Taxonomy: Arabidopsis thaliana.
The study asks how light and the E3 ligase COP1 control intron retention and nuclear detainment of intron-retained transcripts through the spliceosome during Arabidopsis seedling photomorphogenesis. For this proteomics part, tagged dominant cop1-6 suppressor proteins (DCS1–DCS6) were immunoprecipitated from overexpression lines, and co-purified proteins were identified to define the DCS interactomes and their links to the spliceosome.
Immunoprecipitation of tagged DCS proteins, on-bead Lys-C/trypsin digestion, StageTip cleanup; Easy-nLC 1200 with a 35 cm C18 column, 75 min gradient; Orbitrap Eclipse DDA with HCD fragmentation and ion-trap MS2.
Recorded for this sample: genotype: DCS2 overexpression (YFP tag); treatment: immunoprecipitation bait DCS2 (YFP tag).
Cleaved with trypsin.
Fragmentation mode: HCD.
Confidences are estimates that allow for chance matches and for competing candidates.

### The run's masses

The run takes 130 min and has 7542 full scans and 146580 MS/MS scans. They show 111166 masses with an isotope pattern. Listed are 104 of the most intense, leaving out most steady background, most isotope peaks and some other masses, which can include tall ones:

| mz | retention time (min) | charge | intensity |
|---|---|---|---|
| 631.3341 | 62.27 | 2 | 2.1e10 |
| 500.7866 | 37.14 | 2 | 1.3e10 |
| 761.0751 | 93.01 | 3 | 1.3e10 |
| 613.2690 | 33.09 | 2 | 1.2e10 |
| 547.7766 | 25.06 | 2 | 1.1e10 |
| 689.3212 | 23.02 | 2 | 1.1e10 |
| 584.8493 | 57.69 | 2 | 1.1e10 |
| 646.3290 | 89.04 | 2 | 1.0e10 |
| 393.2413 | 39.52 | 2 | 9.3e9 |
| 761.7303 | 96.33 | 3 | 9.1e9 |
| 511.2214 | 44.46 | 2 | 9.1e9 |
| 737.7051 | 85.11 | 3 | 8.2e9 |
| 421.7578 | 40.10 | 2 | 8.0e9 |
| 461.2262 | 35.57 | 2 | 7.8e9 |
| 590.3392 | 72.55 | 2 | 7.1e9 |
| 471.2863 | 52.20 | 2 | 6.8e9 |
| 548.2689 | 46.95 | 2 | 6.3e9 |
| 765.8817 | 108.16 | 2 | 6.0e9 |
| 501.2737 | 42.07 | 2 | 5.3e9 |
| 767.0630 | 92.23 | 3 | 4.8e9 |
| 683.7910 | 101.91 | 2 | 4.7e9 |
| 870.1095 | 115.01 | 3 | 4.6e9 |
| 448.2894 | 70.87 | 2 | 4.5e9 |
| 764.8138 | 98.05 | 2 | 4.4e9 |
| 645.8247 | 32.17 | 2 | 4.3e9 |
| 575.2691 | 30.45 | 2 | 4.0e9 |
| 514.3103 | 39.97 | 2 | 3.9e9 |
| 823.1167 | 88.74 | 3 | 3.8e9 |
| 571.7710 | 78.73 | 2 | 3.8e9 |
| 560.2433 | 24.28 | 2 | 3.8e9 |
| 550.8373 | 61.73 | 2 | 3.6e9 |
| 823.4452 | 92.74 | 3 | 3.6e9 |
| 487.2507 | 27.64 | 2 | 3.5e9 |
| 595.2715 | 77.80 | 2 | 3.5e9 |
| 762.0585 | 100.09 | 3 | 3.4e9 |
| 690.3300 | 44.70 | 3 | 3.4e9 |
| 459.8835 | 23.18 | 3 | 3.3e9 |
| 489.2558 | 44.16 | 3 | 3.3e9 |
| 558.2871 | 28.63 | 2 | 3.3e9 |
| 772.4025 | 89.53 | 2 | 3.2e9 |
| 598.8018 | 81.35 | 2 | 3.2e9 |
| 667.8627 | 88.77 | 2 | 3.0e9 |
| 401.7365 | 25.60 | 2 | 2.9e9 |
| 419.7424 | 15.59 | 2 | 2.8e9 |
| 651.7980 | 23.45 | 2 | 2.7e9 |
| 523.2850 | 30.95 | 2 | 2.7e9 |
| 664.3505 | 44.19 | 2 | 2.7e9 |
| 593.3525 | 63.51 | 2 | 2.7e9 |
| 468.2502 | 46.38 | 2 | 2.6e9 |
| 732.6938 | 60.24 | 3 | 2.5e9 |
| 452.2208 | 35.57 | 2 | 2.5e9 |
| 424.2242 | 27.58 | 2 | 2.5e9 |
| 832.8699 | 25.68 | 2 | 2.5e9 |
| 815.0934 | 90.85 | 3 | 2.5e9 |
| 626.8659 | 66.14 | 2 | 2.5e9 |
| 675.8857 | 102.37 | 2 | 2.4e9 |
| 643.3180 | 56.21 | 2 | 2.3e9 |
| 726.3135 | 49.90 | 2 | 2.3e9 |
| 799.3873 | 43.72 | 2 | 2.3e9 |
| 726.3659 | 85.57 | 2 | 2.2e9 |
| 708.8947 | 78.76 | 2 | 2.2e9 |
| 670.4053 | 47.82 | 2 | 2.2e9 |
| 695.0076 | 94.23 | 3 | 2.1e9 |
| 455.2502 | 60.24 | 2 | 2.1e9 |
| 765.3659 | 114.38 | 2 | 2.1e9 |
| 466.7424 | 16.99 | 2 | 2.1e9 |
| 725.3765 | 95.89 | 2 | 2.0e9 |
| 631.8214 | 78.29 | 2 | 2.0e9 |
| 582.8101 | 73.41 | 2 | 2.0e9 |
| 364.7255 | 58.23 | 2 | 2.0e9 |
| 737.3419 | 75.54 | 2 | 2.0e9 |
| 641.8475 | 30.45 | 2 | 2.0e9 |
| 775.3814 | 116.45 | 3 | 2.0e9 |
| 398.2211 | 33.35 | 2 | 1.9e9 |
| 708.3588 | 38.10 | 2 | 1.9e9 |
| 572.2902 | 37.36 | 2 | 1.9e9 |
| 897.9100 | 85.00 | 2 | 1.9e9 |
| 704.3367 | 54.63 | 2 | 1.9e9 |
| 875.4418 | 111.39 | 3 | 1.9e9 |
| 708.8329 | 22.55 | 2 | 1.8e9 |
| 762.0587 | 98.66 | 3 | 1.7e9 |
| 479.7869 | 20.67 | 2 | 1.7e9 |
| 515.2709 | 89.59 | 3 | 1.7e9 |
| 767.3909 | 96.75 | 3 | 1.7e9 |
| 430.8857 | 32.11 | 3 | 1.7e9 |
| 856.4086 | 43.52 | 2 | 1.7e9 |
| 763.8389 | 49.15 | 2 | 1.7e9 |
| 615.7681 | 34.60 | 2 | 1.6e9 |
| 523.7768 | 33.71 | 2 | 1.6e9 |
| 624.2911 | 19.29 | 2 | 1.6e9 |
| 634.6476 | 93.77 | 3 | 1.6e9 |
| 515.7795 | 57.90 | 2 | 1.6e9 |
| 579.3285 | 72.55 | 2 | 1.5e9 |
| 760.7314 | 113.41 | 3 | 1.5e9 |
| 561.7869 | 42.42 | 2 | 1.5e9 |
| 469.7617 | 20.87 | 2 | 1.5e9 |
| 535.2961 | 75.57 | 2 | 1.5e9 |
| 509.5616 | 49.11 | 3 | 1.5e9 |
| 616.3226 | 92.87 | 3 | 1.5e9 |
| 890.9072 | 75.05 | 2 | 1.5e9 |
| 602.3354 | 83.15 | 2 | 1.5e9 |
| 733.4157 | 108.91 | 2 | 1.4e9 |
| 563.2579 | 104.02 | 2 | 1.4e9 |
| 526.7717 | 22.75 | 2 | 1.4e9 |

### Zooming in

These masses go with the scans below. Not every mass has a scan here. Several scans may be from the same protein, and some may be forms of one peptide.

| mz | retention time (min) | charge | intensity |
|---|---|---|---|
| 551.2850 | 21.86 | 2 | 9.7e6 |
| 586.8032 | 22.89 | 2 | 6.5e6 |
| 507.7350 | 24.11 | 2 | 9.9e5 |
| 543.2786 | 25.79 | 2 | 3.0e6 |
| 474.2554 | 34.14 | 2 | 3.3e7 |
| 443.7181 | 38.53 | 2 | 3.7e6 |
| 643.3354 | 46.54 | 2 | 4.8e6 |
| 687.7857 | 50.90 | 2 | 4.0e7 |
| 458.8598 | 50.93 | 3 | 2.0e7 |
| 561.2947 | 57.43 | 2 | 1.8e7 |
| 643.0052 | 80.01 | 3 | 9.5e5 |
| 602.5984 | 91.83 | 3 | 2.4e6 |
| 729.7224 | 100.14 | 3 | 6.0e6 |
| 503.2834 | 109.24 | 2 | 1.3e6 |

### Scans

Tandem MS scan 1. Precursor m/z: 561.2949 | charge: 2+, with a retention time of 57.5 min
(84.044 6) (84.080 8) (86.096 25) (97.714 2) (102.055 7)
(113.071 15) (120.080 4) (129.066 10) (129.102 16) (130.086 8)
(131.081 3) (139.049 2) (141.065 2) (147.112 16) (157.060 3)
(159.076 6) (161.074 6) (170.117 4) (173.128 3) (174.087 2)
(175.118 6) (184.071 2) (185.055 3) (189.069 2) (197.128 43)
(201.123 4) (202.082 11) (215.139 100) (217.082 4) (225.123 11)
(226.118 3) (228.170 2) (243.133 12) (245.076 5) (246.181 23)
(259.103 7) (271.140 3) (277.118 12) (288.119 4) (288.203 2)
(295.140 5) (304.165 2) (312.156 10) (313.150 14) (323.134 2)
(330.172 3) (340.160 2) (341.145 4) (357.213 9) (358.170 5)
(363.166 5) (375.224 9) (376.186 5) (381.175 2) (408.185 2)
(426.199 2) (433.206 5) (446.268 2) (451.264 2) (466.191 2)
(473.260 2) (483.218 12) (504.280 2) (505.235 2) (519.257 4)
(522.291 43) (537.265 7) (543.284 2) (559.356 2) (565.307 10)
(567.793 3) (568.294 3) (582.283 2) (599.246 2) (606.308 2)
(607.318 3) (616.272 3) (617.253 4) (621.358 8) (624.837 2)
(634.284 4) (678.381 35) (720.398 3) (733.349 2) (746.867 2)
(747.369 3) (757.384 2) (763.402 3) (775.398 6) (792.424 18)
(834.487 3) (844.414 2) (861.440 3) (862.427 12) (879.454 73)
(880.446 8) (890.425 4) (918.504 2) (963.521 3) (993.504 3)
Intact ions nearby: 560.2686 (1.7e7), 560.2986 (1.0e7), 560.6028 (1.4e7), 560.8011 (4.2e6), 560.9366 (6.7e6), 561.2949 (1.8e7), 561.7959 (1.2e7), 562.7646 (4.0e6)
Ion assignments: 215.139 -> a2+; 879.454 -> y8+; 522.291 -> y4+; 678.381 -> y6+; 86.096 -> imm(L/I); 246.181 -> y2+; 792.424 -> y7+; 147.112 -> y1+; 129.102 -> y1-H2O+; 277.118 -> internal FE; 862.427 -> y8-NH3+; 483.218 -> b5-H2O+; 243.133 -> b2+; 225.123 -> b2-H2O+; 202.082 -> internal SN; 312.156 -> b3-H2O+; 357.213 -> y3-H2O+; 375.224 -> y3+; 621.358 -> y5+; 84.080 -> imm(K-NH3); 130.086 -> y1-NH3+; 102.055 -> a1+; 259.103 -> internal SNG; 775.398 -> y7-NH3+; 84.044 -> imm(E-H2O); 433.206 -> internal GVFE; 358.170 -> internal SNGV; 376.186 -> internal VFE; 120.080 -> imm(F); 201.123 -> internal IS; 271.140 -> internal NGV; 173.128 -> internal IS-CO; 861.440 -> y8-H2O+; 747.369 -> b7+; 174.087 -> internal SN-CO; 228.170 -> y2-H2O+; 426.199 -> b4-H2O+; 504.280 -> y4-H2O+; 582.283 -> b6-H2O+; 304.165 -> internal GVF; 184.071 -> internal SN-H2O
Candidates, best first:
1. EISNGVFEVK 0.99
From: Heat shock 70 kDa protein 10, mitochondrial (HSP70-10, Q9LDZ0)

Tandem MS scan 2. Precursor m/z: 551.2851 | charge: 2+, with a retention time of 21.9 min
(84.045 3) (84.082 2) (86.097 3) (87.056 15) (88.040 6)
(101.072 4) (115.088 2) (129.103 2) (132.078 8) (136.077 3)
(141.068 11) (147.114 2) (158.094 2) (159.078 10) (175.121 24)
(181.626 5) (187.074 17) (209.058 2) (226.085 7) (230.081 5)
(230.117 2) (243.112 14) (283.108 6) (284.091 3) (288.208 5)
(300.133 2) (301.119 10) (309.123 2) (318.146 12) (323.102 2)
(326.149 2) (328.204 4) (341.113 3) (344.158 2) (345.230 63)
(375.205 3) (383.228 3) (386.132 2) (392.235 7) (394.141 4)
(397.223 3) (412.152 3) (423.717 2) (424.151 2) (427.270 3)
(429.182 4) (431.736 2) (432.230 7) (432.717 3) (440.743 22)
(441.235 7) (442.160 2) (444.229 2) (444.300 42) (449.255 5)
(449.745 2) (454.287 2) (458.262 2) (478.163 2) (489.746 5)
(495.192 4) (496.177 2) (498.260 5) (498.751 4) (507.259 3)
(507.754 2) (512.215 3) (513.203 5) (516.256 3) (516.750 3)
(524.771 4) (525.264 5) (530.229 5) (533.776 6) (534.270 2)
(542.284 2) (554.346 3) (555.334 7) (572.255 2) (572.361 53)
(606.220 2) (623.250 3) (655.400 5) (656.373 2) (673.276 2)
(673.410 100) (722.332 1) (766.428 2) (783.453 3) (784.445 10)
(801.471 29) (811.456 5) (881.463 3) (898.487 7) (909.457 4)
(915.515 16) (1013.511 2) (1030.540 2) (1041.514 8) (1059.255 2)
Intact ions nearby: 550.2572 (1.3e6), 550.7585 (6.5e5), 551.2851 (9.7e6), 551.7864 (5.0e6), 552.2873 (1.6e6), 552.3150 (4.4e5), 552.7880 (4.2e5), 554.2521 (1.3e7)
Ion assignments: 673.410 -> y6+; 345.230 -> y3+; 572.361 -> y5+; 444.300 -> y4+; 801.471 -> y7+; 175.121 -> y1+; 187.074 -> b2+; 915.515 -> y8+; 87.056 -> imm(N); 243.112 -> internal NQ; 784.445 -> y7-NH3+; 301.119 -> b3+; 159.078 -> a2+; 555.334 -> y5-NH3+; 898.487 -> y8-NH3+; 392.235 -> y7-H2O++; 283.108 -> b3-H2O+; 88.040 -> imm(D); 288.208 -> y2+; 530.229 -> b5+; 513.203 -> b5-NH3+; 449.255 -> y8-H2O++; 230.081 -> internal DN; 655.400 -> y6-H2O+; 328.204 -> y3-NH3+; 101.072 -> imm(Q); 909.457 -> b9-H2O+; 429.182 -> b4+; 84.045 -> imm(Q-NH3); 284.091 -> b3-NH3+; 783.453 -> y7-H2O+; 427.270 -> y4-NH3+; 412.152 -> b4-NH3+; 512.215 -> b5-H2O+; 507.259 -> y9-NH3++; 86.097 -> imm(L/I); 1030.540 -> y9+; 1013.511 -> y9-NH3+; 449.745 -> y8-NH3++; 458.262 -> y8++; 158.094 -> y1-NH3+; 230.117 -> internal QT
Candidates, best first:
1. ADNQTQVGIR 0.99
From: Heat shock 70 kDa protein 10, mitochondrial (HSP70-10, Q9LDZ0)

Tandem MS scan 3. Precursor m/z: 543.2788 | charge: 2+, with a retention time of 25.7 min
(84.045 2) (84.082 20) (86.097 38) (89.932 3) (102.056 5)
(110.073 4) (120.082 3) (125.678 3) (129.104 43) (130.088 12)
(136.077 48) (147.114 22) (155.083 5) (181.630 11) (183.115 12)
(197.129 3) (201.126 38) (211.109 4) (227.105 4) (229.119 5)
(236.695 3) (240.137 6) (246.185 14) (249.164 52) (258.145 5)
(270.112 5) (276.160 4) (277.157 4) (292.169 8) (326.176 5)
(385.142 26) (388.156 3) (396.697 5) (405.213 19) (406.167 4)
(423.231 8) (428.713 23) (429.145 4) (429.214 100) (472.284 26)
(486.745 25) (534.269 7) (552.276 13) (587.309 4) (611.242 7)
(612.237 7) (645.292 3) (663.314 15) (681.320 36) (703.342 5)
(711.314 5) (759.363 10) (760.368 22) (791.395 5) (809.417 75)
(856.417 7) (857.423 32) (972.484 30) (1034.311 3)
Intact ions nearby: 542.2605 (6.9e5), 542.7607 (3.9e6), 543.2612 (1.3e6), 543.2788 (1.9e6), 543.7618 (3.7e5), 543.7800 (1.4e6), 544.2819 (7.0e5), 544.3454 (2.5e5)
Ion assignments: 809.417 -> y6+; 249.164 -> a2+; 136.077 -> imm(Y); 129.104 -> y1-H2O+; 86.097 -> imm(L/I); 681.320 -> y5+; 972.484 -> y7+; 486.745 -> y7++; 147.114 -> y1+; 84.082 -> imm(K-NH3); 405.213 -> y6++; 663.314 -> y5-H2O+; 552.276 -> y4+; 130.088 -> y1-NH3+; 423.231 -> y3+; 292.169 -> internal YK; 534.269 -> y4-H2O+; 396.697 -> y6-NH3++; 102.056 -> imm(E); 406.167 -> internal EEF; 276.160 -> y2+; 277.157 -> b2+; 388.156 -> internal EEF-H2O; 120.082 -> imm(F); 84.045 -> imm(E-H2O)
Candidates, best first:
1. LYKEEFEK 0.99
From: Ferredoxin--NADP reductase, leaf isozyme 1, chloroplastic (LFNR1, Q9FKW6)

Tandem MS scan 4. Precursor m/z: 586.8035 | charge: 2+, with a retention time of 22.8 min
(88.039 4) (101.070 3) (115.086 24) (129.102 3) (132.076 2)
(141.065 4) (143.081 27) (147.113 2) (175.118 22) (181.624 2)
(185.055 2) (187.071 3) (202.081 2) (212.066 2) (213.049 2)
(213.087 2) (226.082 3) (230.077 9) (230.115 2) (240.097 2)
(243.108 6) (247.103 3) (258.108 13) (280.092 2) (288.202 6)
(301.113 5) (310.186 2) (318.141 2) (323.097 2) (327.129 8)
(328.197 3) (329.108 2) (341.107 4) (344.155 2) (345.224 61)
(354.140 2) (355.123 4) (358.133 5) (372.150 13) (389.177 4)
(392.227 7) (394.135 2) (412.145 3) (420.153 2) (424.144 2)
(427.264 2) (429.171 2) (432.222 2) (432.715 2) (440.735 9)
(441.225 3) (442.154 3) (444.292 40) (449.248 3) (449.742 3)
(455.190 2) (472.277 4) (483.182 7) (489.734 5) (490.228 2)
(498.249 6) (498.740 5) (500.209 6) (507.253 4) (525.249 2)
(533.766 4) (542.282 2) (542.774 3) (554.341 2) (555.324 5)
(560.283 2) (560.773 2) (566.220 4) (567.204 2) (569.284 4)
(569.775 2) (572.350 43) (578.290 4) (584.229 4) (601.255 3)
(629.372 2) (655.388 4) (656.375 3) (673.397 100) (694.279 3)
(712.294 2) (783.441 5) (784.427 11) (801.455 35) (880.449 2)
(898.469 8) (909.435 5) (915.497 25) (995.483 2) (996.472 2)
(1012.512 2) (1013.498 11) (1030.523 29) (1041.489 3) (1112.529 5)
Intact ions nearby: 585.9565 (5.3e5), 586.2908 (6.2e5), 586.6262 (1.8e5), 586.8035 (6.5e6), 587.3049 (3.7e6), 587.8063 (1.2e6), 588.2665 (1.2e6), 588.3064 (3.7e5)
Relative to scan 2, this peptide measures about 71.04 Da heavier. Shared peaks include scan 2's y2+, y3+, y4+, y5+, y6+, y7+, y8+ and y9+. Moved by the same mass: scan 2's b2+ to 258.108 (b3+ here), b3+ to 372.150 (b4+ here), b4+ to 500.209 (b5+ here), b5+ to 601.255 (b6+ here).
Ion assignments: 673.397 -> y6+; 345.224 -> y3+; 572.350 -> y5+; 444.292 -> y4+; 801.455 -> y7+; 1030.523 -> y9+; 143.081 -> b2+; 915.497 -> y8+; 115.086 -> a2+; 175.118 -> y1+; 258.108 -> b3+; 372.150 -> b4+; 784.427 -> y7-NH3+; 1013.498 -> y9-NH3+; 230.077 -> internal DN; 898.469 -> y8-NH3+; 392.227 -> y7-H2O++; 483.182 -> b5-NH3+; 288.202 -> y2+; 500.209 -> b5+; 243.108 -> internal NQ; 555.324 -> y5-NH3+; 301.113 -> internal ADN; 358.133 -> internal DNQ; 783.441 -> y7-H2O+; 88.039 -> imm(D); 655.388 -> y6-H2O+; 355.123 -> b4-NH3+; 578.290 -> p-NH3++; 507.253 -> y9-NH3++; 584.229 -> b6-NH3+; 328.197 -> y3-NH3+; 449.248 -> y8-H2O++; 187.071 -> internal AD; 449.742 -> y8-NH3++; 656.375 -> y6-NH3+; 542.774 -> y10-NH3++; 601.255 -> b6+; 101.070 -> imm(Q); 354.140 -> b4-H2O+; 202.081 -> internal DN-CO; 344.155 -> a4+; 1012.512 -> y9-H2O+; 427.264 -> y4-NH3+; 429.171 -> internal ADNQ; 240.097 -> b3-H2O+; 712.294 -> b7-NH3+; 542.282 -> y10-H2O++; 230.115 -> a3+
Candidates, best first:
1. AADNQTQVGIR 0.99
From: Heat shock 70 kDa protein 10, mitochondrial (HSP70-10, Q9LDZ0)

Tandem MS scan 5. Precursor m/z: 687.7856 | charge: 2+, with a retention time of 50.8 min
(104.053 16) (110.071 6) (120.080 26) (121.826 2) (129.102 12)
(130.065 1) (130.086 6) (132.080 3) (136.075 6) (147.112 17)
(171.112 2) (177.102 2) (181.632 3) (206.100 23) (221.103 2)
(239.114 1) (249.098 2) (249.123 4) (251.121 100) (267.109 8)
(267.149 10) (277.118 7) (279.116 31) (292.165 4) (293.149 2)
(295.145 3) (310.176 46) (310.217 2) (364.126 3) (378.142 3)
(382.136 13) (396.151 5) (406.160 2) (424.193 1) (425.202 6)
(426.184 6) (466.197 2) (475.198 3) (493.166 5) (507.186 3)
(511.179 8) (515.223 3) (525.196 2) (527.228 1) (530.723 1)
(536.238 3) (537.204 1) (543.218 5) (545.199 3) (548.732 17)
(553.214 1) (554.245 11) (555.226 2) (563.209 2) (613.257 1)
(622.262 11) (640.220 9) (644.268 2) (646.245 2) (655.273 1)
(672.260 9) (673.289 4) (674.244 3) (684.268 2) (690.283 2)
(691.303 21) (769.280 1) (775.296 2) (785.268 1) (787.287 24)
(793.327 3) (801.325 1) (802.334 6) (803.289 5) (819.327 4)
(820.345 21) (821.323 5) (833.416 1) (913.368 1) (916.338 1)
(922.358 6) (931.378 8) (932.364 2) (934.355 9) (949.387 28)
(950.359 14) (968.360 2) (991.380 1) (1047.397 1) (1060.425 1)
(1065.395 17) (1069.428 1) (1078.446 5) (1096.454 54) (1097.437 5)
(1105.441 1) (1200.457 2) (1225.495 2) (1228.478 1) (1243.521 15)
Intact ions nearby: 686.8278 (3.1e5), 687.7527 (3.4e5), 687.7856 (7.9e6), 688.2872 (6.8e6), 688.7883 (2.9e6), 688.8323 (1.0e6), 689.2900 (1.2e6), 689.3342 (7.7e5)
Ion assignments: 251.121 -> a2+; 1096.454 -> y8+; 310.176 -> y2+; 279.116 -> b2+; 949.387 -> y7+; 120.080 -> imm(F); 820.345 -> y6+; 691.303 -> y5+; 1065.395 -> b8+; 548.732 -> y8++; 147.112 -> y1+; 104.053 -> imm(M); 1243.521 -> y9+; 382.136 -> internal HED; 129.102 -> y1-H2O+; 554.245 -> y4+; 622.262 -> y9++; 267.149 -> internal FF-CO; 511.179 -> internal EHED; 931.378 -> y7-H2O+; 267.109 -> internal EH; 277.118 -> internal FE; 425.202 -> y3+; 426.184 -> b3+; 130.086 -> y1-NH3+; 110.071 -> imm(H); 136.075 -> imm(Y); 802.334 -> y6-H2O+; 821.323 -> b6+; 1078.446 -> y8-H2O+; 543.218 -> internal FEEH; 396.151 -> internal EEH; 292.165 -> y2-H2O+; 249.123 -> internal FE-CO; 673.289 -> y5-H2O+; 295.145 -> internal FF; 536.238 -> y4-H2O+; 378.142 -> internal EEH-H2O; 364.126 -> internal HED-H2O; 475.198 -> y7++; 793.327 -> a6+; 545.199 -> internal HEDY; 525.196 -> internal EEHE; 684.268 -> b5+; 406.160 -> internal FEE; 555.226 -> b4+; 249.098 -> internal EH-H2O; 466.197 -> y7-H2O++; 932.364 -> b7-H2O+; 293.149 -> y2-NH3+; 613.257 -> y9-H2O++; 527.228 -> a4+; 239.114 -> internal EH-CO
Candidates, best first:
1. MFFEEHEDYK 0.99
From: Ferredoxin--NADP reductase, leaf isozyme 1, chloroplastic (LFNR1, Q9FKW6)

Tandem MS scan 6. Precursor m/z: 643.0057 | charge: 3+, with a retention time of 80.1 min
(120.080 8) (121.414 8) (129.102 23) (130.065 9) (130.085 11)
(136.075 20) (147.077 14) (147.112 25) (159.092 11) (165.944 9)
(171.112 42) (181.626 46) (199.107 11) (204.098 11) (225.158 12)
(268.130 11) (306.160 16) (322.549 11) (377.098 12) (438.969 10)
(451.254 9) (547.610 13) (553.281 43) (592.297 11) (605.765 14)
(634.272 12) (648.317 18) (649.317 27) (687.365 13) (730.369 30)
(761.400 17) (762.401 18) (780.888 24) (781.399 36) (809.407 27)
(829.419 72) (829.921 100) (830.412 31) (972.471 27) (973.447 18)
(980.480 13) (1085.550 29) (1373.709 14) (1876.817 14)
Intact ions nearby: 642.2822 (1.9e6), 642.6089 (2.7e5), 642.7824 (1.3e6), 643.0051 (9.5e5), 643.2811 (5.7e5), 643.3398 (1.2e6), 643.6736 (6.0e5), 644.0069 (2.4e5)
Against scan 3, this peptide measures about 841.45 Da heavier. The peaks in common include scan 3's y1+, y6+ and y7+.
Ion assignments: 829.921 -> y14++ M+1; 829.419 -> y14++; 553.281 -> y14+++; 171.112 -> b2+; 730.369 -> y12++; 1085.550 -> y8+; 972.471 -> y7+; 809.407 -> y6+; 147.112 -> y1+; 780.888 -> y13++; 129.102 -> y1-H2O+; 136.075 -> imm(Y); 130.085 -> y1-NH3+; 120.080 -> imm(F)
Candidates, best first:
1. LGVPTSSSLLYKEEFEK 0.99
From: Ferredoxin--NADP reductase, leaf isozyme 1, chloroplastic (LFNR1, Q9FKW6)

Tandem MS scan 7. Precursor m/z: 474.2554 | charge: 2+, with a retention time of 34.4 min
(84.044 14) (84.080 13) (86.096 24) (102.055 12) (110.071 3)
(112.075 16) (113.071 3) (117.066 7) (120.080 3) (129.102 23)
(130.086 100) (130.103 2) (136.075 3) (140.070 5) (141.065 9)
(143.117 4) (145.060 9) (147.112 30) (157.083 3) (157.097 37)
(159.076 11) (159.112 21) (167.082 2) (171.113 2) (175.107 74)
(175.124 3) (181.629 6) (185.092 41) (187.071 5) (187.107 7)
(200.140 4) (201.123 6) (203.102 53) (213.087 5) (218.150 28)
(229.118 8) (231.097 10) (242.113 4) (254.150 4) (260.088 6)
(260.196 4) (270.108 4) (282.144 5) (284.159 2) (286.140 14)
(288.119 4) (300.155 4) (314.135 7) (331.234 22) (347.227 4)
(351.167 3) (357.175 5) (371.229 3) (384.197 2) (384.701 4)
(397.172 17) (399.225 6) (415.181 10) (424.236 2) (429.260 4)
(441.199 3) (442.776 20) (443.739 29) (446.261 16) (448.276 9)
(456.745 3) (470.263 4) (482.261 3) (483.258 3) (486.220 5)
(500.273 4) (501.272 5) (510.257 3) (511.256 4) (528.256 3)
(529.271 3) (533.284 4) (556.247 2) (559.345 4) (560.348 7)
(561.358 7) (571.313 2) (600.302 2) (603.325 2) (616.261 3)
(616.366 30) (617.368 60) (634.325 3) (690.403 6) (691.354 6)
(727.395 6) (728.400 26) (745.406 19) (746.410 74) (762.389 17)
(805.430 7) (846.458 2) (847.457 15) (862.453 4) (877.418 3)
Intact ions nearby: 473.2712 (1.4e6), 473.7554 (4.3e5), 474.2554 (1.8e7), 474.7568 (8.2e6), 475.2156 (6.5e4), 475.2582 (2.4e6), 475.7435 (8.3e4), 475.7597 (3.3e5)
Ion assignments: 130.086 -> y1-NH3+; 175.107 -> a2+; 203.102 -> b2+; 185.092 -> b2-H2O+; 616.366 -> y6+; 147.112 -> y1+; 218.150 -> y2+; 86.096 -> imm(L/I); 129.102 -> y1-H2O+; 331.234 -> y3+; 745.406 -> y7+; 446.261 -> y4+; 286.140 -> internal GID; 84.044 -> imm(E-H2O); 84.080 -> imm(K-NH3); 102.055 -> imm(E); 415.181 -> internal EGID; 314.135 -> b3-H2O+; 399.225 -> internal GIDL; 727.395 -> y7-H2O+; 201.123 -> y2-NH3+; 282.144 -> internal EGI-H2O; 300.155 -> internal EGI; 559.345 -> y5+; 270.108 -> internal TEG-H2O; 288.119 -> internal TEG; 200.140 -> y2-H2O+; 846.458 -> y8+
Candidates, best first:
1. TTEGIDLAK 0.99
From: Heat shock 70 kDa protein 10, mitochondrial (HSP70-10, Q9LDZ0)
Probably mixed in: SGDELTSLK [z=2] - 145.060 -> b2+; 260.088 -> b3+; 260.196 -> y2+; 347.227 -> y3+; 448.276 -> y4+; 561.358 -> y5+; 690.403 -> y6+; 805.430 -> y7+; 862.453 -> y8+

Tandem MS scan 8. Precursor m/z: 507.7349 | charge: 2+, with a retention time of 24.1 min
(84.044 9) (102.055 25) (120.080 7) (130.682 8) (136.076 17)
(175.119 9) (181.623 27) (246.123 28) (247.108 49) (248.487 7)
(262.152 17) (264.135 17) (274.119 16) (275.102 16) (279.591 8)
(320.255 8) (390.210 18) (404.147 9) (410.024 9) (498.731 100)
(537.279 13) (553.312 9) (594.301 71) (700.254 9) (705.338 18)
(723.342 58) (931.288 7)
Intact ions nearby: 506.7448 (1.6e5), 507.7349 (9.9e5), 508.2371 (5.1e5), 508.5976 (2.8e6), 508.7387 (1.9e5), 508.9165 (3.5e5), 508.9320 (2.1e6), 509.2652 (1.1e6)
Ion assignments: 498.731 -> p-H2O++; 594.301 -> y5+; 723.342 -> y6+; 102.055 -> imm(E); 705.338 -> y6-H2O+; 390.210 -> y3+; 136.076 -> imm(Y); 264.135 -> a2+; 262.152 -> y2+; 274.119 -> b2-H2O+; 275.102 -> b2-NH3+; 537.279 -> y4+; 84.044 -> imm(E-H2O); 175.119 -> y1+; 404.147 -> b3-NH3+; 120.080 -> imm(F)
Candidates, best first:
1. QYEGFQSR 0.99
From: Methionine S-methyltransferase (MMT1, Q9LTB2)

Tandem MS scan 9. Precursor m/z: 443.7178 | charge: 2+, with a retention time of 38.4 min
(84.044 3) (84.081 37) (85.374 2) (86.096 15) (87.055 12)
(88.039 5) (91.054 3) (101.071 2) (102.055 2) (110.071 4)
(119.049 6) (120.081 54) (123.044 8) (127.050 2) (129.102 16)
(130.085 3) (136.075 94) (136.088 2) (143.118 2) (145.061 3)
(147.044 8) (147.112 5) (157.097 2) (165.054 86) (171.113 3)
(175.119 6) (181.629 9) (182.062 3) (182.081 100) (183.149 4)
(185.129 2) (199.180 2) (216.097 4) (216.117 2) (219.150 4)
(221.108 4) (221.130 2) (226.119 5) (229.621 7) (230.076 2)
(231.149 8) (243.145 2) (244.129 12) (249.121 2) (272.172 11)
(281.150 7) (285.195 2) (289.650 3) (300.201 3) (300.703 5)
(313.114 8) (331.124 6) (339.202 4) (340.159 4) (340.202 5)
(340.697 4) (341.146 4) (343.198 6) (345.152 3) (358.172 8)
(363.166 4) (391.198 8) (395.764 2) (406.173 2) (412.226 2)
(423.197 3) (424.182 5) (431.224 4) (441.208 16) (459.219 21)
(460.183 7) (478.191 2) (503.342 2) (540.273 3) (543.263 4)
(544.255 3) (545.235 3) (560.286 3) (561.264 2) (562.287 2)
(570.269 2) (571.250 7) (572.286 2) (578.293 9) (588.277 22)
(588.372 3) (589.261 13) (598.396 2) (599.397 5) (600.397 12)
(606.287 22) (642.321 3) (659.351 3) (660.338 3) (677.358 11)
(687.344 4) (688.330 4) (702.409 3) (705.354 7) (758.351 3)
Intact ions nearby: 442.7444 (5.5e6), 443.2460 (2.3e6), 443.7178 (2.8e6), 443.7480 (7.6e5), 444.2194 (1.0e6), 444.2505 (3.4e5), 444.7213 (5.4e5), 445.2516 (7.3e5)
Ion assignments: 182.081 -> y1+; 136.075 -> imm(Y); 120.081 -> imm(F); 84.081 -> imm(K-NH3); 606.287 -> b5+; 588.277 -> b5-H2O+; 459.219 -> b4+; 441.208 -> b4-H2O+; 589.261 -> b5-NH3+; 244.129 -> b2+; 87.055 -> imm(N); 677.358 -> a6+; 578.293 -> a5+; 358.172 -> b3+; 313.114 -> internal DNT-H2O; 281.150 -> y2+; 705.354 -> b6+; 331.124 -> internal DNT; 88.039 -> imm(D); 226.119 -> b2-H2O+; 341.146 -> b3-NH3+; 688.330 -> b6-NH3+; 687.344 -> b6-H2O+; 363.166 -> internal NTF; 216.097 -> internal NT; 431.224 -> a4+; 221.108 -> b4-H2O++; 340.159 -> b3-H2O+; 345.152 -> internal NTF-H2O; 221.130 -> internal TF-CO; 249.121 -> internal TF; 230.076 -> internal DN; 478.191 -> internal DNTF
Candidates, best first:
1. KDNTFVY 0.99
From: Ferredoxin--NADP reductase, leaf isozyme 1, chloroplastic (LFNR1, Q9FKW6) (or a close relative)

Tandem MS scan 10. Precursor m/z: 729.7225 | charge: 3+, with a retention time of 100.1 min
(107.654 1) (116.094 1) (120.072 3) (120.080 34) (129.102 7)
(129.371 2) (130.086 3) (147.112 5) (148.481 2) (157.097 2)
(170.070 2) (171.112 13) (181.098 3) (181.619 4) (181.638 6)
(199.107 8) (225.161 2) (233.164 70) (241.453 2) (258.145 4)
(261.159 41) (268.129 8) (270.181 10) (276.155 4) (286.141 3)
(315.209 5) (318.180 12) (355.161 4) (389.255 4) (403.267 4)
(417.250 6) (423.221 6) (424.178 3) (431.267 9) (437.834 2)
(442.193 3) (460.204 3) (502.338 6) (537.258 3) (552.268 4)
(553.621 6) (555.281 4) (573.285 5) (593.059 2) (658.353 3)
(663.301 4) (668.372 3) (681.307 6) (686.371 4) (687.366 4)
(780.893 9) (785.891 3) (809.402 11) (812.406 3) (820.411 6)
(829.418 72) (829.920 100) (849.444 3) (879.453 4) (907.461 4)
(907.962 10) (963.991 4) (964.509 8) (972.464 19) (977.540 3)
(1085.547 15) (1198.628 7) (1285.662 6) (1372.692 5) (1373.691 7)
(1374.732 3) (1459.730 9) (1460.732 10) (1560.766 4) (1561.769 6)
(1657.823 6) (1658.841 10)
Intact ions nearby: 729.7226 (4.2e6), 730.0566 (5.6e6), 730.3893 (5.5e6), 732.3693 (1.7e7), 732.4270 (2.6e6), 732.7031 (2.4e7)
Relative to scan 6, this peptide measures about 260.15 Da heavier. The peaks in common include that scan's y1+, y6+, y7+, y8+, y13++ and y14++. Shifted by that mass: that scan's b2+ to 431.267 (b4+ here).
Ion assignments: 829.920 -> y14++ M+1; 829.418 -> y14++; 233.164 -> a2+; 261.159 -> b2+; 120.080 -> imm(F); 972.464 -> y7+; 1085.547 -> y8+; 171.112 -> internal LG; 318.180 -> internal FLG; 809.402 -> y6+; 1460.732 -> y12+ M+1; 270.181 -> internal LGV; 780.893 -> y13++; 1459.730 -> y12+; 431.267 -> b4+; 268.129 -> internal PTS-H2O; 199.107 -> internal PT; 1198.628 -> y9+; 129.102 -> y1-H2O+; 1373.691 -> y11+ M+1; 423.221 -> y3+; 1285.662 -> y10+; 1657.823 -> y14+; 820.411 -> y14-H2O++; 1561.769 -> y13+ M+1; 681.307 -> y5+; 417.250 -> internal FLGV; 573.285 -> internal PTSSSL; 1372.692 -> y11+; 147.112 -> y1+; 1560.766 -> y13+; 907.461 -> y16++; 552.268 -> y4+; 663.301 -> y5-H2O+; 403.267 -> a4+; 276.155 -> y2+; 258.145 -> y2-H2O+; 286.141 -> internal PTS; 181.098 -> internal PT-H2O; 130.086 -> y1-NH3+; 460.204 -> internal PTSSS; 157.097 -> internal GV
Candidates, best first:
1. LFLGVPTSSSLLYKEEFEK 0.99
From: Ferredoxin--NADP reductase, leaf isozyme 1, chloroplastic (LFNR1, Q9FKW6)

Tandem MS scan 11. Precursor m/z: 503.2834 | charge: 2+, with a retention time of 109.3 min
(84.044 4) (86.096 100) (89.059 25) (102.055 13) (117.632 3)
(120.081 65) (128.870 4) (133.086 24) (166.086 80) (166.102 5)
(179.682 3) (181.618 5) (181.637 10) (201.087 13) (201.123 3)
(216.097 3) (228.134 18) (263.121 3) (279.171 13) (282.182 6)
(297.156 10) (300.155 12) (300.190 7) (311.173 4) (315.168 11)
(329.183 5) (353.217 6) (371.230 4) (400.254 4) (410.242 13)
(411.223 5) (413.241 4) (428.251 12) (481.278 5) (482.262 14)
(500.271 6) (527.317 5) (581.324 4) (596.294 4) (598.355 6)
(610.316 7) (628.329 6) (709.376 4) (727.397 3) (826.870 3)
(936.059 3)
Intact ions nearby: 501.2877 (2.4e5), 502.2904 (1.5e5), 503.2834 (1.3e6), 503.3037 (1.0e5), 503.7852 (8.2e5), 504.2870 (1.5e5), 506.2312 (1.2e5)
Ion assignments: 86.096 -> imm(L/I); 166.086 -> y1+; 120.081 -> imm(F); 228.134 -> b2+; 279.171 -> y2+; 410.242 -> b4-H2O+; 102.055 -> imm(E); 201.087 -> internal AE; 428.251 -> b4+; 300.155 -> internal VAE; 315.168 -> b3+; 297.156 -> b3-H2O+; 300.190 -> internal SIV; 282.182 -> internal SIV-H2O; 598.355 -> b6+; 329.183 -> internal QSI; 527.317 -> b5+; 411.223 -> b4-NH3+; 371.230 -> internal SIVA; 413.241 -> internal IVAE; 84.044 -> imm(E-H2O); 400.254 -> a4+; 311.173 -> internal QSI-H2O; 581.324 -> b6-NH3+; 201.123 -> internal SI; 216.097 -> internal QS; 727.397 -> b7+
Candidates, best first:
1. VQSIVAEIF 0.99
From: Heat shock 70 kDa protein 10, mitochondrial (HSP70-10, Q9LDZ0)

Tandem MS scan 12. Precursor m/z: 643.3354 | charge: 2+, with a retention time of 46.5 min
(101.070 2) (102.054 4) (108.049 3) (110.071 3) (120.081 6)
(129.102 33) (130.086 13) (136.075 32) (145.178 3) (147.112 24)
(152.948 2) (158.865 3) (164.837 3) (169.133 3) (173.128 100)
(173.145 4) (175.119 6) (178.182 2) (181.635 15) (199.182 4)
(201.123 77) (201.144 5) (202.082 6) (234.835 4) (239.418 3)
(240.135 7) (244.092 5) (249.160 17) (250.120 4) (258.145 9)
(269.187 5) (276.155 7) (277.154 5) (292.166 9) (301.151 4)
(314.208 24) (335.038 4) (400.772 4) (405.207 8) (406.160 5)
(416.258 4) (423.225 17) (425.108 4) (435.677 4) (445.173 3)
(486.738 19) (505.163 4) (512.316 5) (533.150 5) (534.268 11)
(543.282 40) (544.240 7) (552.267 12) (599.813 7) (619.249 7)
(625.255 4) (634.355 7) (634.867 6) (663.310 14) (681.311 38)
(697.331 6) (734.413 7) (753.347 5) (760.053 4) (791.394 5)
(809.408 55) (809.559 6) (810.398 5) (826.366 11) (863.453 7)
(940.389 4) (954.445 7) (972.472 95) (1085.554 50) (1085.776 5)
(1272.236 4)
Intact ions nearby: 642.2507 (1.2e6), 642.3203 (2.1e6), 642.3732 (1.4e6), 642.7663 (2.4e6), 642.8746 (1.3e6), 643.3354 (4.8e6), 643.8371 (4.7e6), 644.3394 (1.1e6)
Against scan 3, this peptide measures about 200.11 Da heavier. Recurring here: scan 3's y2+, y3+, y4+, y5+, y6+, y6++, y7+ and y7++.
Ion assignments: 173.128 -> a2+; 972.472 -> y7+; 201.123 -> b2+; 809.408 -> y6+; 1085.554 -> y8+; 543.282 -> y8++; 681.311 -> y5+; 129.102 -> y1-H2O+; 136.075 -> imm(Y); 314.208 -> b3+; 147.112 -> y1+; 486.738 -> y7++; 423.225 -> y3+; 249.160 -> internal LY-CO; 663.310 -> y5-H2O+; 130.086 -> y1-NH3+; 552.267 -> y4+; 534.268 -> y8-H2O++; 292.166 -> internal YK; 258.145 -> y2-H2O+; 405.207 -> y6++; 863.453 -> b7+; 276.155 -> y2+; 734.413 -> b6+; 954.445 -> y7-H2O+; 120.081 -> imm(F); 791.394 -> y6-H2O+; 406.160 -> internal EEF; 277.154 -> internal LY; 102.054 -> imm(E)
Candidates, best first:
1. SLLYKEEFEK 0.99
From: Ferredoxin--NADP reductase, leaf isozyme 1, chloroplastic (LFNR1, Q9FKW6)

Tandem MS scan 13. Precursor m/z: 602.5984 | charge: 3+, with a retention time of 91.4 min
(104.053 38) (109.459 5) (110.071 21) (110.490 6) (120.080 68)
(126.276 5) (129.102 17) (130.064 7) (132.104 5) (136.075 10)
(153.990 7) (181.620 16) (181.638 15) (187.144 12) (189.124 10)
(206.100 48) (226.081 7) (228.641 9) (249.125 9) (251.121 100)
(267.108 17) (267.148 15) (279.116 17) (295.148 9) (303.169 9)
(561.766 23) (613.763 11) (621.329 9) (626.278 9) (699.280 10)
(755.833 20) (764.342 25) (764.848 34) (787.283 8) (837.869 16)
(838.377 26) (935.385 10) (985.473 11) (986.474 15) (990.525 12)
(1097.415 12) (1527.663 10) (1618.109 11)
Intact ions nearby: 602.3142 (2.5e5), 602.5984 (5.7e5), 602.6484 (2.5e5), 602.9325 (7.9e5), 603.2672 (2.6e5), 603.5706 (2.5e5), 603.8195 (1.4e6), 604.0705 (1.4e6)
Compared with scan 5, this peptide measures about 431.22 Da heavier. The peaks in common include scan 5's b2+. Moved by the same mass, divided by the ion's charge: that scan's y4+ to 985.473 (y8+ here), y8+ to 1527.663 (y12+ here), y8++ to 764.342 (y12++ here), y9++ to 837.869 (y13++ here).
Ion assignments: 251.121 -> a2+; 120.080 -> imm(F); 104.053 -> imm(M); 764.848 -> y12++ M+1; 838.377 -> y13++ M+1; 764.342 -> y12++; 561.766 -> y9++; 110.071 -> imm(H); 755.833 -> y12-NH3++; 279.116 -> b2+; 267.108 -> internal EH; 837.869 -> y13++; 985.473 -> y8+; 136.075 -> imm(Y); 1527.663 -> y12+; 189.124 -> y2+; 303.169 -> y3+; 626.278 -> y10++; 132.104 -> y1+
Candidates, best first:
1. MFFEEHEDYKFNGL 0.99
From: Ferredoxin--NADP reductase, leaf isozyme 1, chloroplastic (LFNR1, Q9FKW6)

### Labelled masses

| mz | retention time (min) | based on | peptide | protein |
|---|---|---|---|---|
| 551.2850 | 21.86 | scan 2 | ADNQTQVGIR | HSP70-10 |
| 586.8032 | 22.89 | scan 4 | AADNQTQVGIR | HSP70-10 |
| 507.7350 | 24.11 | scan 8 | QYEGFQSR | MMT1 |
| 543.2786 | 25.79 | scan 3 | LYKEEFEK | LFNR1 |
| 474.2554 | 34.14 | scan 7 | TTEGIDLAK | HSP70-10 |
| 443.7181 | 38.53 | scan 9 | KDNTFVY | LFNR1 (or a close relative) |
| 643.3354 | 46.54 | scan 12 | SLLYKEEFEK | LFNR1 |
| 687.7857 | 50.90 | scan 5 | MFFEEHEDYK | LFNR1 |
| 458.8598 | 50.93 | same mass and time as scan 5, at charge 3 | MFFEEHEDYK | LFNR1 |
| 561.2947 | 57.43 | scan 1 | EISNGVFEVK | HSP70-10 |
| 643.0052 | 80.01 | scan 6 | LGVPTSSSLLYKEEFEK | LFNR1 |
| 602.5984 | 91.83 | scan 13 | MFFEEHEDYKFNGL | LFNR1 |
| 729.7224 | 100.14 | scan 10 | LFLGVPTSSSLLYKEEFEK | LFNR1 |
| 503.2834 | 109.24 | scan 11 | VQSIVAEIF | HSP70-10 |

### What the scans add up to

- Scans 1, 2, 4, 7 and 11: 5 peptides of Heat shock 70 kDa protein 10, mitochondrial (HSP70-10, Q9LDZ0). These scans cover residues 259-268, 295-303, 398-406 and 478-488 of its 682 residues.
- Scans 3, 5, 6, 9, 10, 12 and 13: 7 peptides of Ferredoxin--NADP reductase, leaf isozyme 1, chloroplastic (LFNR1, Q9FKW6). These scans cover residues 230-243, 246-264 and 310-316 of its 360 residues. 1 of the peptides could also come from a close relative.